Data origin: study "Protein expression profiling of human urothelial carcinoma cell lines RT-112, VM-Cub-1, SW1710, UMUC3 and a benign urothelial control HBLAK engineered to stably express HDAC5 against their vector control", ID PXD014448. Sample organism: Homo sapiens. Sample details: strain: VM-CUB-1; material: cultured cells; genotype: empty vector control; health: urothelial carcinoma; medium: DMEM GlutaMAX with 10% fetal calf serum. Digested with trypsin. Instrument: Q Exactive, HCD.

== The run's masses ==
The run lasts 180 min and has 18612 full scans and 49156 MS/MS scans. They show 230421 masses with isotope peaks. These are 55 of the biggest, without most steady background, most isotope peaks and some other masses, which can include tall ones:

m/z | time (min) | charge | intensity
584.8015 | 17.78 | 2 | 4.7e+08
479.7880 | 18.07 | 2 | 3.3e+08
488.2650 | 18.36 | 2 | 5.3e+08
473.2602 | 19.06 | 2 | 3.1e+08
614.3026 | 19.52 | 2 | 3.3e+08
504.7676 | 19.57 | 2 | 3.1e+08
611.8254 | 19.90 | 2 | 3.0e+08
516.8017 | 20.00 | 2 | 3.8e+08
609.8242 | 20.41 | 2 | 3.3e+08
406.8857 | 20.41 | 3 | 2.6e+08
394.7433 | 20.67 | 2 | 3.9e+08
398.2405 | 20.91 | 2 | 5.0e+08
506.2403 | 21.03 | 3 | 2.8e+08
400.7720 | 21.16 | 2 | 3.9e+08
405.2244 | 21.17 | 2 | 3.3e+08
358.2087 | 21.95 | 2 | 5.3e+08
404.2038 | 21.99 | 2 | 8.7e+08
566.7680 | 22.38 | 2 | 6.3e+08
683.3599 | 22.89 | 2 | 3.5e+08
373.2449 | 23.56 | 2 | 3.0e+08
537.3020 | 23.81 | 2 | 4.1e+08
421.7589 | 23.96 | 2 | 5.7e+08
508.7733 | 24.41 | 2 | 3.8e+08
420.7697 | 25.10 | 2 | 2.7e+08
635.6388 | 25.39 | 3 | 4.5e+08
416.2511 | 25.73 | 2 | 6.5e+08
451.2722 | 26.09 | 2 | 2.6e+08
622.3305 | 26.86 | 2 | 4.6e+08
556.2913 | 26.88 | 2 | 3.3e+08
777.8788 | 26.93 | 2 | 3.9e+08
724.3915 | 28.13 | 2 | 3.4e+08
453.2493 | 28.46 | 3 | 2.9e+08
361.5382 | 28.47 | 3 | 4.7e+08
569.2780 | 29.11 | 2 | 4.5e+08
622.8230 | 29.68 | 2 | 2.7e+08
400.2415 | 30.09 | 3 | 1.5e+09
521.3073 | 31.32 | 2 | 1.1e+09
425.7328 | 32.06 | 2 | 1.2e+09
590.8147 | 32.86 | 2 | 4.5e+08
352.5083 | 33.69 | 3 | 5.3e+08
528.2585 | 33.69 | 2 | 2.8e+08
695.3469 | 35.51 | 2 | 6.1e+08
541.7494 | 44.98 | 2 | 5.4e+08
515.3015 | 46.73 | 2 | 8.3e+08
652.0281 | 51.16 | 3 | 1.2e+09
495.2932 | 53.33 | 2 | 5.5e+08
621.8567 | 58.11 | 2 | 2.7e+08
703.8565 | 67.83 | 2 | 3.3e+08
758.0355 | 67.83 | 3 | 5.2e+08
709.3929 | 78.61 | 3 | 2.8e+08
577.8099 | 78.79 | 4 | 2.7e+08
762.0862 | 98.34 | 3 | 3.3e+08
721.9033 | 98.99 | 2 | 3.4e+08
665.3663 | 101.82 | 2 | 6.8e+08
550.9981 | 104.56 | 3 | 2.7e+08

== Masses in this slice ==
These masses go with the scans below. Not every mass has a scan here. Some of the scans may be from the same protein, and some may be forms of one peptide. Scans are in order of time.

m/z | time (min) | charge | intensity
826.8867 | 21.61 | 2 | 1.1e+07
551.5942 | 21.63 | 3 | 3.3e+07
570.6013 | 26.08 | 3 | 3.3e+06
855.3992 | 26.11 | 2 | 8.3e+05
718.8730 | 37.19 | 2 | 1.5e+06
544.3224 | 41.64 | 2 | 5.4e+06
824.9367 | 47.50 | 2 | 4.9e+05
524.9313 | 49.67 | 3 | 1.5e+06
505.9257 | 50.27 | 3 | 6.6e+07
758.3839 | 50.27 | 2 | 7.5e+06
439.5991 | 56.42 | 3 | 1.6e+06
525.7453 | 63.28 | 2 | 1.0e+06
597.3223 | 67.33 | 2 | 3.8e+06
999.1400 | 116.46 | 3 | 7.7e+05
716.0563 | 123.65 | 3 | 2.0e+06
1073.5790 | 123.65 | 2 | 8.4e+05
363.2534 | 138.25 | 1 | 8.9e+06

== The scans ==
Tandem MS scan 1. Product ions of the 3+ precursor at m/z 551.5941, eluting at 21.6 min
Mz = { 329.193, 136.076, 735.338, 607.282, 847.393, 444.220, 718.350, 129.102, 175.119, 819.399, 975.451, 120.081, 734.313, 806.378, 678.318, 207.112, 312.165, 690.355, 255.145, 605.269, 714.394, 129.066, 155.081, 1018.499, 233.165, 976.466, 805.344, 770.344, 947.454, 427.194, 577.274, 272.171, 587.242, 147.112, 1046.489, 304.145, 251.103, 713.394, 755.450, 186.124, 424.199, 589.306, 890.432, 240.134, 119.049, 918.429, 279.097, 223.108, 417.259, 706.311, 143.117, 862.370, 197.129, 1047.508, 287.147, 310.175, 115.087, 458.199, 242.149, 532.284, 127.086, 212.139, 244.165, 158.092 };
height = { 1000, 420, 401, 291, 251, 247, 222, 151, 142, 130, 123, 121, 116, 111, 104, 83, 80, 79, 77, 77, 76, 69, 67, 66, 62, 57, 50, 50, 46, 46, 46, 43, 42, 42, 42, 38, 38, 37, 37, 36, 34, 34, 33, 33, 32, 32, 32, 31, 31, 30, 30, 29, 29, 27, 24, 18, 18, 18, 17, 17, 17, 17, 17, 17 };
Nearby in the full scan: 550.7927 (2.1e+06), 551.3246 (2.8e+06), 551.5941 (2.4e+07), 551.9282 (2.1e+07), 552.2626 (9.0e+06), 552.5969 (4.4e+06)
Top hit: IFRDGEEAGAYDGPR
ID confidence: secure, 99%
Protein: Protein disulfide-isomerase A3 (PDIA3, P30101)
Peak labels: 120.081 -> imm. F, 127.086 -> internal GP-28, 129.066 -> internal AG, 136.076 -> imm. Y, 155.081 -> internal GP, 158.092 -> y1-17, 175.119 -> y1, 233.165 -> a2, 251.103 -> internal YD-28, 255.145 -> y2-17, 272.171 -> y2, 279.097 -> internal YD, 304.145 -> y5^2+, 312.165 -> y3-17, 329.193 -> y3, 417.259 -> b3, 424.199 -> b7^2+, 427.194 -> y4-17, 444.220 -> y4, 458.199 -> internal RDGE, 532.284 -> b4, 589.306 -> b5, 607.282 -> y5, 678.318 -> y6, 690.355 -> a6, 718.350 -> b6, 735.338 -> y7, 770.344 -> y14^2+, 806.378 -> y8, 819.399 -> a7, 847.393 -> b7, 890.432 -> a8, 918.429 -> b8, 947.454 -> a9, 975.451 -> b9, 1018.499 -> a10, 1046.489 -> b10

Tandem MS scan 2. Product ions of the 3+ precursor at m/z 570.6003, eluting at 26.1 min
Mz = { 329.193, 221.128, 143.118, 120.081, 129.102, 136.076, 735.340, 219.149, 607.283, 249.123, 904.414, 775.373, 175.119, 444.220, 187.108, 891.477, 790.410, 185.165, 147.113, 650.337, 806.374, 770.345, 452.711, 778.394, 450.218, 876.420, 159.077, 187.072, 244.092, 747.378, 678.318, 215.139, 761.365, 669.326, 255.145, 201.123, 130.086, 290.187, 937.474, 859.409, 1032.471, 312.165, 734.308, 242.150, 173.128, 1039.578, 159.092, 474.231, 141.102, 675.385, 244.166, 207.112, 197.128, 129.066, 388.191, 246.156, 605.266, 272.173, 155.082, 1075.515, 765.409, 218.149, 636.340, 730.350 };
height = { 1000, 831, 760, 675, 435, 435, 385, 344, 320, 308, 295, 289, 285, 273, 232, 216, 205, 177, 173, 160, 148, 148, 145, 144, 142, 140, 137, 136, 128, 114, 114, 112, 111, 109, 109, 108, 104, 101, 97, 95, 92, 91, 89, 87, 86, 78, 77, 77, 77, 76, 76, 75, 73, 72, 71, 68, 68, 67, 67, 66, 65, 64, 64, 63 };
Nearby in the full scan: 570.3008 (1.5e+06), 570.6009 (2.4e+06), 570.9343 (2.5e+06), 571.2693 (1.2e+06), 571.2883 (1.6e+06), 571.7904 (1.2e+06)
Relative to scan 1, the neutral mass is about 57.02 Da heavier. Shared peaks include that scan's y2, y3, y4, y5, y6, y7, y8 and y14^2+. Moved by the same mass, divided by the ion's charge: that scan's b6 to 775.373, b7 to 904.414, b7^2+ to 452.711, b9 to 1032.471.
Top hit: [Carbamidomethyl]-IFRDGEEAGAYDGPR
ID confidence: probable, 85%
Protein: Protein disulfide-isomerase A3 (PDIA3, P30101)
Peak labels: 120.081 -> imm. F, 129.066 -> internal AG, 136.076 -> imm. Y, 143.118 -> a1, 155.082 -> internal GP, 159.077 -> internal GE-28, 175.119 -> y1, 187.072 -> internal GE, 255.145 -> y2-17, 272.173 -> y2, 290.187 -> a2, 312.165 -> y3-17, 329.193 -> y3, 388.191 -> b6^2+, 444.220 -> y4, 452.711 -> b7^2+, 607.283 -> y5, 678.318 -> y6, 735.340 -> y7, 747.378 -> a6, 770.345 -> y14^2+, 775.373 -> b6, 806.374 -> y8, 876.420 -> a7, 904.414 -> b7, 1032.471 -> b9

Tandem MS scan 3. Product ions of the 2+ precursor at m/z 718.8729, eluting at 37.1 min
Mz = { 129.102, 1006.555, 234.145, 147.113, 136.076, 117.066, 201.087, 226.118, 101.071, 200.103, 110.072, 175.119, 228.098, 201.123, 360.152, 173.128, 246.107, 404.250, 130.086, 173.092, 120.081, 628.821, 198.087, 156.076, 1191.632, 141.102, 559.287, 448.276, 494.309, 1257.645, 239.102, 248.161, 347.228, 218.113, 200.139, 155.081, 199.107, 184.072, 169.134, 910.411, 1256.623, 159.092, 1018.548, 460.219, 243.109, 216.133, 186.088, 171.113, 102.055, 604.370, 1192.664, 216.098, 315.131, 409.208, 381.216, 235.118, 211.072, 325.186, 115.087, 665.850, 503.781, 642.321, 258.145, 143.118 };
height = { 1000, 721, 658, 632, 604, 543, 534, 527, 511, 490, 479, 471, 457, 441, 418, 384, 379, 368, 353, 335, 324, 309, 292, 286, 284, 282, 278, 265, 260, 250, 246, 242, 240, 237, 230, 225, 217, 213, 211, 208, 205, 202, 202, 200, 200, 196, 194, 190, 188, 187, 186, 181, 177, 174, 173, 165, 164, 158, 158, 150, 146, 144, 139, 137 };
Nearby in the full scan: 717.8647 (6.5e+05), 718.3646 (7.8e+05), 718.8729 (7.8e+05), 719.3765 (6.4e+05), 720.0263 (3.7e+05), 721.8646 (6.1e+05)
Top hit: [Carbamidomethyl]-STGGAPTFNVTVTK
ID confidence: favoured, 70%
Protein: Profilin-1 (PFN1, P07737), if the peptide is right
Peak labels: 117.066 -> a1, 120.081 -> imm. F, 129.102 -> y1-18, 130.086 -> y1-17, 147.113 -> y1, 186.088 -> internal GGA, 198.087 -> internal TGG-18, 216.098 -> internal TGG, 218.113 -> a2, 226.118 -> internal GAP, 228.098 -> b2-18, 246.107 -> b2, 248.161 -> y2, 347.228 -> y3, 360.152 -> b4, 448.276 -> y4, 460.219 -> internal PTFN, 503.781 -> y9^2+, 559.287 -> internal PTFNV, 1006.555 -> y9, 1191.632 -> y12

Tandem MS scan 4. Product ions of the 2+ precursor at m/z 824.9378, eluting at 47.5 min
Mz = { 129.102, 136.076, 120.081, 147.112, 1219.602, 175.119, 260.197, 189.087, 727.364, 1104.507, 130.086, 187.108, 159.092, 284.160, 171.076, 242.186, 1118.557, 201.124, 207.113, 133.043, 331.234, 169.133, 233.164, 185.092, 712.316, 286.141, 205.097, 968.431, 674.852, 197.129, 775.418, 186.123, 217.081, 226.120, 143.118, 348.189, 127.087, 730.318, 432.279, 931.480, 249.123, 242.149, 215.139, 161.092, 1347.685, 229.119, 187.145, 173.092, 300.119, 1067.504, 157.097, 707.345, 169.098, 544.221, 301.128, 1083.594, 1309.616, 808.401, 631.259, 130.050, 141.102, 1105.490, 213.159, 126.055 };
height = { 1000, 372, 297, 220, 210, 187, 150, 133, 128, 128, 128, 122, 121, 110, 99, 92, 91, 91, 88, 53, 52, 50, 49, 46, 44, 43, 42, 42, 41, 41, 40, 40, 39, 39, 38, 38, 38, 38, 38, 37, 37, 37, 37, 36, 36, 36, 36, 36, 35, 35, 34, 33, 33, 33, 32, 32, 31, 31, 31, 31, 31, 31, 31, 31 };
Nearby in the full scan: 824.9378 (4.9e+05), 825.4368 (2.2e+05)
Top hit: STIKTDLDDDITALK
ID confidence: secure, 99%
Protein: Parafibromin (CDC73, Q6P1J9)
Peak labels: 129.102 -> y1-18, 130.086 -> y1-17, 147.112 -> y1, 161.092 -> a2, 171.076 -> b2-18, 189.087 -> b2, 242.186 -> y2-18, 260.197 -> y2, 284.160 -> b3-18, 331.234 -> y3, 432.279 -> y4, 775.418 -> y7, 1104.507 -> b10, 1118.557 -> y10, 1219.602 -> y11, 1347.685 -> y12

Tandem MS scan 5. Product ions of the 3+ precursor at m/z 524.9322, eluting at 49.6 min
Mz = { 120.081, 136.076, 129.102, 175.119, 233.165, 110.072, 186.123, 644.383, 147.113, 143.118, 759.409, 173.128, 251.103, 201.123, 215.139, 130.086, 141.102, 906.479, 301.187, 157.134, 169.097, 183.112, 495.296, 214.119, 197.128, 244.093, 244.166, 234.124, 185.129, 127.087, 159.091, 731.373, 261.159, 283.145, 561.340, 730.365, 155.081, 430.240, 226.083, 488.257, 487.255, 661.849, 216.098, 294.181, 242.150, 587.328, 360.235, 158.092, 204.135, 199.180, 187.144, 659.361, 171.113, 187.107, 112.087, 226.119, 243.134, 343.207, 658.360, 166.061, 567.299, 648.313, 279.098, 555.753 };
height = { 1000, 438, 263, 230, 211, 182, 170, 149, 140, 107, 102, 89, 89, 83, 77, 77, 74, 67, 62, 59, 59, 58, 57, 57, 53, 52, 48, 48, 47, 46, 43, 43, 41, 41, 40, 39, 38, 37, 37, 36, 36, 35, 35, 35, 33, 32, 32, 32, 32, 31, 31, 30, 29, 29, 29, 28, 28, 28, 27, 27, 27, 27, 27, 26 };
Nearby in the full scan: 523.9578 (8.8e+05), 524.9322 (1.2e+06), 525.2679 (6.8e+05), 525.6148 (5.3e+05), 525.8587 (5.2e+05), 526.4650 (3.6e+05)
Top hit: FLQDYFDGNLK[Carbamidomethyl]R
ID confidence: probable, 90%
Protein: Protein disulfide-isomerase A3 (PDIA3, P30101)
Peak labels: 112.087 -> imm. R-17, 120.081 -> imm. F, 136.076 -> imm. Y, 158.092 -> y1-17, 175.119 -> y1, 216.098 -> internal QD-28, 233.165 -> a2, 242.150 -> internal LQ, 244.093 -> internal QD, 251.103 -> internal DY-28, 261.159 -> b2, 279.098 -> internal DY, 294.181 -> y4^2+, 343.207 -> y2-17, 360.235 -> y2, 644.383 -> y5, 759.409 -> y6, 906.479 -> y7

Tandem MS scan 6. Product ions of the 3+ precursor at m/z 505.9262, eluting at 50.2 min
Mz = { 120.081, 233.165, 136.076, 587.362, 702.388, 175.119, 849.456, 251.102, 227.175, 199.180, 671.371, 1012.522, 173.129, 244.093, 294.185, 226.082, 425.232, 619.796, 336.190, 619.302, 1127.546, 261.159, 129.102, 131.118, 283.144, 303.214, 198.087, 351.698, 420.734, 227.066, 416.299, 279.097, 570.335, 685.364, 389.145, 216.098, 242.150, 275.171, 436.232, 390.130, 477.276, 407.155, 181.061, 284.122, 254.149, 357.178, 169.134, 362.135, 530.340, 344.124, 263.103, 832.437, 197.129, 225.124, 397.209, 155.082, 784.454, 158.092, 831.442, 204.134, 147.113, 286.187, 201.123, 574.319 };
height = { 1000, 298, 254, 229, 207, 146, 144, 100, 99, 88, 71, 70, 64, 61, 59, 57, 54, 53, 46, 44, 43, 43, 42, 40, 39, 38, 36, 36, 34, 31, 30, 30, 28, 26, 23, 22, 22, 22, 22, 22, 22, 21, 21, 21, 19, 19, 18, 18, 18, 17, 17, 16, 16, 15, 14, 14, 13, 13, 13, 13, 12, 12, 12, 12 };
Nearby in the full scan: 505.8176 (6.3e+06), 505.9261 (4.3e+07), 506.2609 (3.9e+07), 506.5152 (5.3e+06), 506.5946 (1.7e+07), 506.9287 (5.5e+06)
Against scan 5, the neutral mass is about 57.02 Da lighter. The peaks in common include that scan's b2 and y1. Moved by the same mass: that scan's y2 to 303.214, y5 to 587.362, y6 to 702.388, y7 to 849.456.
Top hit: FLQDYFDGNLKR
ID confidence: secure, 99%
Protein: Protein disulfide-isomerase A3 (PDIA3, P30101)
Peak labels: 120.081 -> imm. F, 136.076 -> imm. Y, 158.092 -> y1-17, 175.119 -> y1, 216.098 -> internal QD-28, 233.165 -> a2, 242.150 -> internal LQ, 244.093 -> internal QD, 251.102 -> internal DY-28, 261.159 -> b2, 263.103 -> internal FD, 279.097 -> internal DY, 286.187 -> y2-17, 294.185 -> y5^2+, 303.214 -> y2, 351.698 -> y6^2+, 357.178 -> internal LQD, 407.155 -> internal QDY, 416.299 -> y3, 425.232 -> y7^2+, 530.340 -> y4, 570.335 -> y5-17, 587.362 -> y5, 619.302 -> y10-18^2+, 619.796 -> y10-17^2+, 685.364 -> y6-17, 702.388 -> y6, 831.442 -> y7-18, 832.437 -> y7-17, 849.456 -> y7, 1012.522 -> y8, 1127.546 -> y9

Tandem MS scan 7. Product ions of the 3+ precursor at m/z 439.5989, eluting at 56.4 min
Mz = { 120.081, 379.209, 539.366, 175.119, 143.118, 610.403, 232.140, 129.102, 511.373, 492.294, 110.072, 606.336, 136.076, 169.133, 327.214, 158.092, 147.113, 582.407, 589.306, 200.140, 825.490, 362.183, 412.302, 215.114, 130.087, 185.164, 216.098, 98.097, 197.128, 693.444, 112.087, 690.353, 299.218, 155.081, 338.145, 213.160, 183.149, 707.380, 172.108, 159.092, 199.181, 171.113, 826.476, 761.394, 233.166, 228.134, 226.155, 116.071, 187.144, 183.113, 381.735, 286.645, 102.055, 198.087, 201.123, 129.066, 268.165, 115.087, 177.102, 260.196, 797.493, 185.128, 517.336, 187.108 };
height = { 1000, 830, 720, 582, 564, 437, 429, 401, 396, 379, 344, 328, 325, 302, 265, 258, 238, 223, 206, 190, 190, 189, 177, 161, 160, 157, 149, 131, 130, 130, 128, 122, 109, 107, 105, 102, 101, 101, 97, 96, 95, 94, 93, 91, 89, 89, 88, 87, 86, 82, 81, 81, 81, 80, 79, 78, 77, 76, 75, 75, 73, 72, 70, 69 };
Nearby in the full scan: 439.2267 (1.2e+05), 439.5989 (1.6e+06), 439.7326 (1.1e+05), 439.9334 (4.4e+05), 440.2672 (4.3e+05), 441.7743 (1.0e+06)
Top hit: [Carbamidomethyl]-RILVATNLFGR
ID confidence: favoured, 70%
Protein: Spliceosome RNA helicase DDX39B (DDX39B, Q13838) (or a close relative), if the peptide is right
Peak labels: 112.087 -> imm. R-17, 120.081 -> imm. F, 143.118 -> internal VA-28, 158.092 -> y1-17, 171.113 -> internal VA, 175.119 -> y1, 185.164 -> internal LV-28, 198.087 -> internal TN-18, 200.140 -> internal NL-28, 213.160 -> internal LV, 215.114 -> y2-17, 216.098 -> internal TN, 228.134 -> internal NL, 232.140 -> y2, 299.218 -> a2, 327.214 -> b2, 362.183 -> y3-17, 379.209 -> y3, 412.302 -> a3, 492.294 -> y4, 511.373 -> a4, 539.366 -> b4, 582.407 -> a5, 589.306 -> y5-17, 606.336 -> y5, 610.403 -> b5, 690.353 -> y6-17, 693.444 -> b6-18, 707.380 -> y6, 761.394 -> y7-17, 825.490 -> b7

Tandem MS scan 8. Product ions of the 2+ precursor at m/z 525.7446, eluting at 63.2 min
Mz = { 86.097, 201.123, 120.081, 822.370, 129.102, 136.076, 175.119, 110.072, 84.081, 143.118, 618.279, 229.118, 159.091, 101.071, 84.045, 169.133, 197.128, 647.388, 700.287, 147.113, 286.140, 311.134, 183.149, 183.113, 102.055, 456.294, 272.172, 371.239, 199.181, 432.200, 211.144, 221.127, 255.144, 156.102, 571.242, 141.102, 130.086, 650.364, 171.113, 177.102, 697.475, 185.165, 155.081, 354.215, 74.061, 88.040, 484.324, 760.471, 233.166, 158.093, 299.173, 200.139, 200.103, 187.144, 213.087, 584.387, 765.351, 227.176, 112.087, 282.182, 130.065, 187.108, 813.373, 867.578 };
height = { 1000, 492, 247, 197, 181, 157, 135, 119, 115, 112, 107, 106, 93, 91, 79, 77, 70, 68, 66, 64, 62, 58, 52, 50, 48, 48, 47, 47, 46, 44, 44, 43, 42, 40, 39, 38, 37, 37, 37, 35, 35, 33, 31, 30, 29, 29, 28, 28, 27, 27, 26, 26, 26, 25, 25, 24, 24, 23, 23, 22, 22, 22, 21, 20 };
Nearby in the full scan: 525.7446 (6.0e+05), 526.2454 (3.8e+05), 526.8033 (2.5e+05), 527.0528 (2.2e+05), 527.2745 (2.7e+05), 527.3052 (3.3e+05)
Top hit: DIGFWC[Carbamidomethyl]PR
ID confidence: secure, 99%
Protein: Frizzled-6 (FZD6, O60353)
Peak labels: 86.097 -> imm. L/I, 88.040 -> a1, 112.087 -> imm. R-17, 120.081 -> imm. F, 143.118 -> internal IG-28, 158.093 -> y1-17, 159.091 -> imm. W, 171.113 -> internal IG, 175.119 -> y1, 201.123 -> a2, 229.118 -> b2, 255.144 -> y2-17, 272.172 -> y2, 286.140 -> b3, 432.200 -> y3, 618.279 -> y4, 765.351 -> y5, 822.370 -> y6
Likely interfering peptide: RSPDDELLYLPVR (3+), giving 371.239 -> y3, 484.324 -> y4, 647.388 -> y5, 700.287 -> b6, 760.471 -> y6, 813.373 -> b7

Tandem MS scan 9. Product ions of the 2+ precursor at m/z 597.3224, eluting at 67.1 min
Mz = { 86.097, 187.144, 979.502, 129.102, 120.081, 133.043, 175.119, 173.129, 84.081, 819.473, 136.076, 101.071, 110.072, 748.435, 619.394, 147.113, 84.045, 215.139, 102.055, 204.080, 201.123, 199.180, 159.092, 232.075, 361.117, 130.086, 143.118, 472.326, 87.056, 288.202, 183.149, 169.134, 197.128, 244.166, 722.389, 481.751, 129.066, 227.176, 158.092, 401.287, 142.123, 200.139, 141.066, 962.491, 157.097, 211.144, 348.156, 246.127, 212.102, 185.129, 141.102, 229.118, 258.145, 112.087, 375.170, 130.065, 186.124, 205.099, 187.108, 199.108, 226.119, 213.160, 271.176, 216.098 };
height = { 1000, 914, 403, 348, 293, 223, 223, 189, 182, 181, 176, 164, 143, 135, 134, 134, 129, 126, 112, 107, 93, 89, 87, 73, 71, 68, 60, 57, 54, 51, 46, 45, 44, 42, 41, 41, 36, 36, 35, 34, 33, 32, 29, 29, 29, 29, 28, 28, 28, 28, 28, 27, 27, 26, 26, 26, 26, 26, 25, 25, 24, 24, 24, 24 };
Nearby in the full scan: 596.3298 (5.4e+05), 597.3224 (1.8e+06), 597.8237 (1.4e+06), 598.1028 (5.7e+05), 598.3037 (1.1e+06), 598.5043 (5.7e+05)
Top hit: TIC[Carbamidomethyl]AEFAILR
ID confidence: secure, 99%
Protein: U5 small nuclear ribonucleoprotein 200 kDa helicase (SNRNP200, O75643)
Peak labels: 84.045 -> imm. E-18, 86.097 -> imm. L/I, 102.055 -> imm. E, 112.087 -> imm. R-17, 120.081 -> imm. F, 133.043 -> imm. C(cam), 158.092 -> y1-17, 175.119 -> y1, 185.129 -> internal AI, 187.144 -> a2, 197.128 -> b2-18, 199.180 -> internal IL-28, 204.080 -> internal C[Carbamidomethyl]A-28, 215.139 -> b2, 227.176 -> internal IL, 232.075 -> internal C[Carbamidomethyl]A, 271.176 -> y2-17, 288.202 -> y2, 348.156 -> internal AEF, 361.117 -> internal C[Carbamidomethyl]AE, 375.170 -> b3, 401.287 -> y3, 472.326 -> y4, 619.394 -> y5, 748.435 -> y6, 819.473 -> y7, 979.502 -> y8

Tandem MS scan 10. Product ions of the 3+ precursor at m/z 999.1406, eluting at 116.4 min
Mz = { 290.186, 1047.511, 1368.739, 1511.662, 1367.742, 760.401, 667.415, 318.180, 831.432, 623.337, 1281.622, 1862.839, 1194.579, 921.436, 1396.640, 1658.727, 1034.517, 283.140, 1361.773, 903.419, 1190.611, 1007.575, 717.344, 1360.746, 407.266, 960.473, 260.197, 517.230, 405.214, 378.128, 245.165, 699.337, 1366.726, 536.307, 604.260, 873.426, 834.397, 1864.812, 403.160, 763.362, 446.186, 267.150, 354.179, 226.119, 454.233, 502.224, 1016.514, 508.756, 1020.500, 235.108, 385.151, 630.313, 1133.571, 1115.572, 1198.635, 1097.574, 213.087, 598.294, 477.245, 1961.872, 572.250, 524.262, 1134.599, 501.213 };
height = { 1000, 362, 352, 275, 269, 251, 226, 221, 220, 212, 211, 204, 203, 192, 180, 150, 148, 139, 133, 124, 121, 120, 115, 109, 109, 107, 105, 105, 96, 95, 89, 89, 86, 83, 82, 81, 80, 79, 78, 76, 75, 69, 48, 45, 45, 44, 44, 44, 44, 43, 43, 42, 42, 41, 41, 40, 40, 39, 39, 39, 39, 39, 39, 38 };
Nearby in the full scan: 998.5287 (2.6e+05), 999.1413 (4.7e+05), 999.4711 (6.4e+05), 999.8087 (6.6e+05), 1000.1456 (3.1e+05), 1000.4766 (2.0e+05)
Top hit: [Carbamidomethyl]-FISDKDASIVGFFDDSFSEAHSEFLK
ID confidence: favoured, 75%
Protein: Protein disulfide-isomerase A3 (PDIA3, P30101), if the peptide is right
Peak labels: 235.108 -> internal SF, 260.197 -> y2, 290.186 -> a2, 318.180 -> b2, 378.128 -> internal FDD, 405.214 -> b3, 407.266 -> y3, 446.186 -> internal SDKD, 501.213 -> internal HSEF, 502.224 -> b4-18, 508.756 -> b9-18^2+, 524.262 -> y9^2+, 536.307 -> y4, 623.337 -> y5, 630.313 -> b5-18, 760.401 -> y6, 763.362 -> b6, 831.432 -> y7, 834.397 -> b7, 903.419 -> y15^2+, 921.436 -> b8, 960.473 -> y8, 1016.514 -> b9-18, 1034.517 -> b9, 1047.511 -> y9, 1115.572 -> b10-18, 1133.571 -> b10, 1190.611 -> b11, 1194.579 -> y10, 1281.622 -> y11, 1396.640 -> y12, 1511.662 -> y13, 1658.727 -> y14, 1862.839 -> y16, 1961.872 -> y17

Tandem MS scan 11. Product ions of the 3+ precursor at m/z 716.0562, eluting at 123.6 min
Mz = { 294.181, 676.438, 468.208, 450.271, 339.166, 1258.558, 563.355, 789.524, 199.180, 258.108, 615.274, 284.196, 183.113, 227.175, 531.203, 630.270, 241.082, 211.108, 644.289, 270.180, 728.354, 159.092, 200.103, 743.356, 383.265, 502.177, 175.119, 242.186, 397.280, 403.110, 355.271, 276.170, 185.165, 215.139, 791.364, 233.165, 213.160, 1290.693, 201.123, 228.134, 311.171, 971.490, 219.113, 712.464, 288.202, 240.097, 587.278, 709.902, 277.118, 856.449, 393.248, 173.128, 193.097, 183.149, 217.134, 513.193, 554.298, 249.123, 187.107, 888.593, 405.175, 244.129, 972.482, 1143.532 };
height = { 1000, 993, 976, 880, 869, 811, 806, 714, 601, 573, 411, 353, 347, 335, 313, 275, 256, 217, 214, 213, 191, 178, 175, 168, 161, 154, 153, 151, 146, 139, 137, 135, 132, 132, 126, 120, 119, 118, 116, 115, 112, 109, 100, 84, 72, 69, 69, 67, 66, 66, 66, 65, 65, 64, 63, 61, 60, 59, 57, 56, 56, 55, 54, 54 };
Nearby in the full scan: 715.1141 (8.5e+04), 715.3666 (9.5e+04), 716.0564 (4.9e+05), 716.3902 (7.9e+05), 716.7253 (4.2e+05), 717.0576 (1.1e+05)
Top hit: [Gln->pyro-Glu]-QVQEFLKDGDDVIIIGVFK
ID confidence: secure, 99%
Protein: Protein disulfide-isomerase A4 (PDIA4, P13667)
Peak labels: 183.113 -> a2, 185.165 -> internal VI-28, 193.097 -> b2-18, 199.180 -> internal II-28, 211.108 -> b2, 213.160 -> internal VI, 227.175 -> internal II, 228.134 -> internal VQ, 240.097 -> internal QE-18, 242.186 -> internal LK, 244.129 -> internal KD, 249.123 -> internal EF-28, 258.108 -> internal QE, 270.180 -> internal IGV, 276.170 -> y2-18, 277.118 -> internal EF, 284.196 -> internal IIG, 294.181 -> y2, 311.171 -> a3, 339.166 -> b3, 383.265 -> internal IIGV, 393.248 -> y3, 397.280 -> internal IIIG, 403.110 -> internal DGDD, 405.175 -> internal QEF, 450.271 -> y4, 468.208 -> b4, 563.355 -> y5, 587.278 -> a5, 615.274 -> b5, 676.438 -> y6, 709.902 -> y13^2+, 728.354 -> b6, 789.524 -> y7, 856.449 -> b7, 888.593 -> y8, 971.490 -> b8, 1143.532 -> b10, 1258.558 -> b11, 1290.693 -> y12

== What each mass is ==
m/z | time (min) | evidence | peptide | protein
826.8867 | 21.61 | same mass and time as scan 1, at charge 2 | IFRDGEEAGAYDGPR | PDIA3
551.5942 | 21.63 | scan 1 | IFRDGEEAGAYDGPR | PDIA3
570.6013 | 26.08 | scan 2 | [Carbamidomethyl]-IFRDGEEAGAYDGPR | PDIA3
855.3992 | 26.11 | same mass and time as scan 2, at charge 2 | [Carbamidomethyl]-IFRDGEEAGAYDGPR | PDIA3
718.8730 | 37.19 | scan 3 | [Carbamidomethyl]-STGGAPTFNVTVTK (uncertain) | PFN1, if the peptide is right
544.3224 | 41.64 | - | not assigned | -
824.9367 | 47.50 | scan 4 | STIKTDLDDDITALK | CDC73
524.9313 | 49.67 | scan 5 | FLQDYFDGNLK[Carbamidomethyl]R | PDIA3
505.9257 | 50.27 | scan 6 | FLQDYFDGNLKR | PDIA3
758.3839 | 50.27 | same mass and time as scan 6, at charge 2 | FLQDYFDGNLKR | PDIA3
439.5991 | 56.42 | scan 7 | [Carbamidomethyl]-RILVATNLFGR (uncertain) | DDX39B (or a close relative), if the peptide is right
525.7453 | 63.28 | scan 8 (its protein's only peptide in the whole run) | DIGFWC[Carbamidomethyl]PR | FZD6 (rests on one peptide)
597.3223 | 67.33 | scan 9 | TIC[Carbamidomethyl]AEFAILR | SNRNP200
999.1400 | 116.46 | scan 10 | [Carbamidomethyl]-FISDKDASIVGFFDDSFSEAHSEFLK (uncertain) | PDIA3, if the peptide is right
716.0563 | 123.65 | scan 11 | [Gln->pyro-Glu]-QVQEFLKDGDDVIIIGVFK | PDIA4
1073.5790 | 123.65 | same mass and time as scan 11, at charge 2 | [Gln->pyro-Glu]-QVQEFLKDGDDVIIIGVFK | PDIA4
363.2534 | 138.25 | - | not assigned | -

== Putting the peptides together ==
- Scans 1, 2, 5 and 6: 2 peptides of Protein disulfide-isomerase A3 (PDIA3, P30101). These scans cover residues 105-119 and 352-363 of its 505 residues. Scan 10 may belong here too.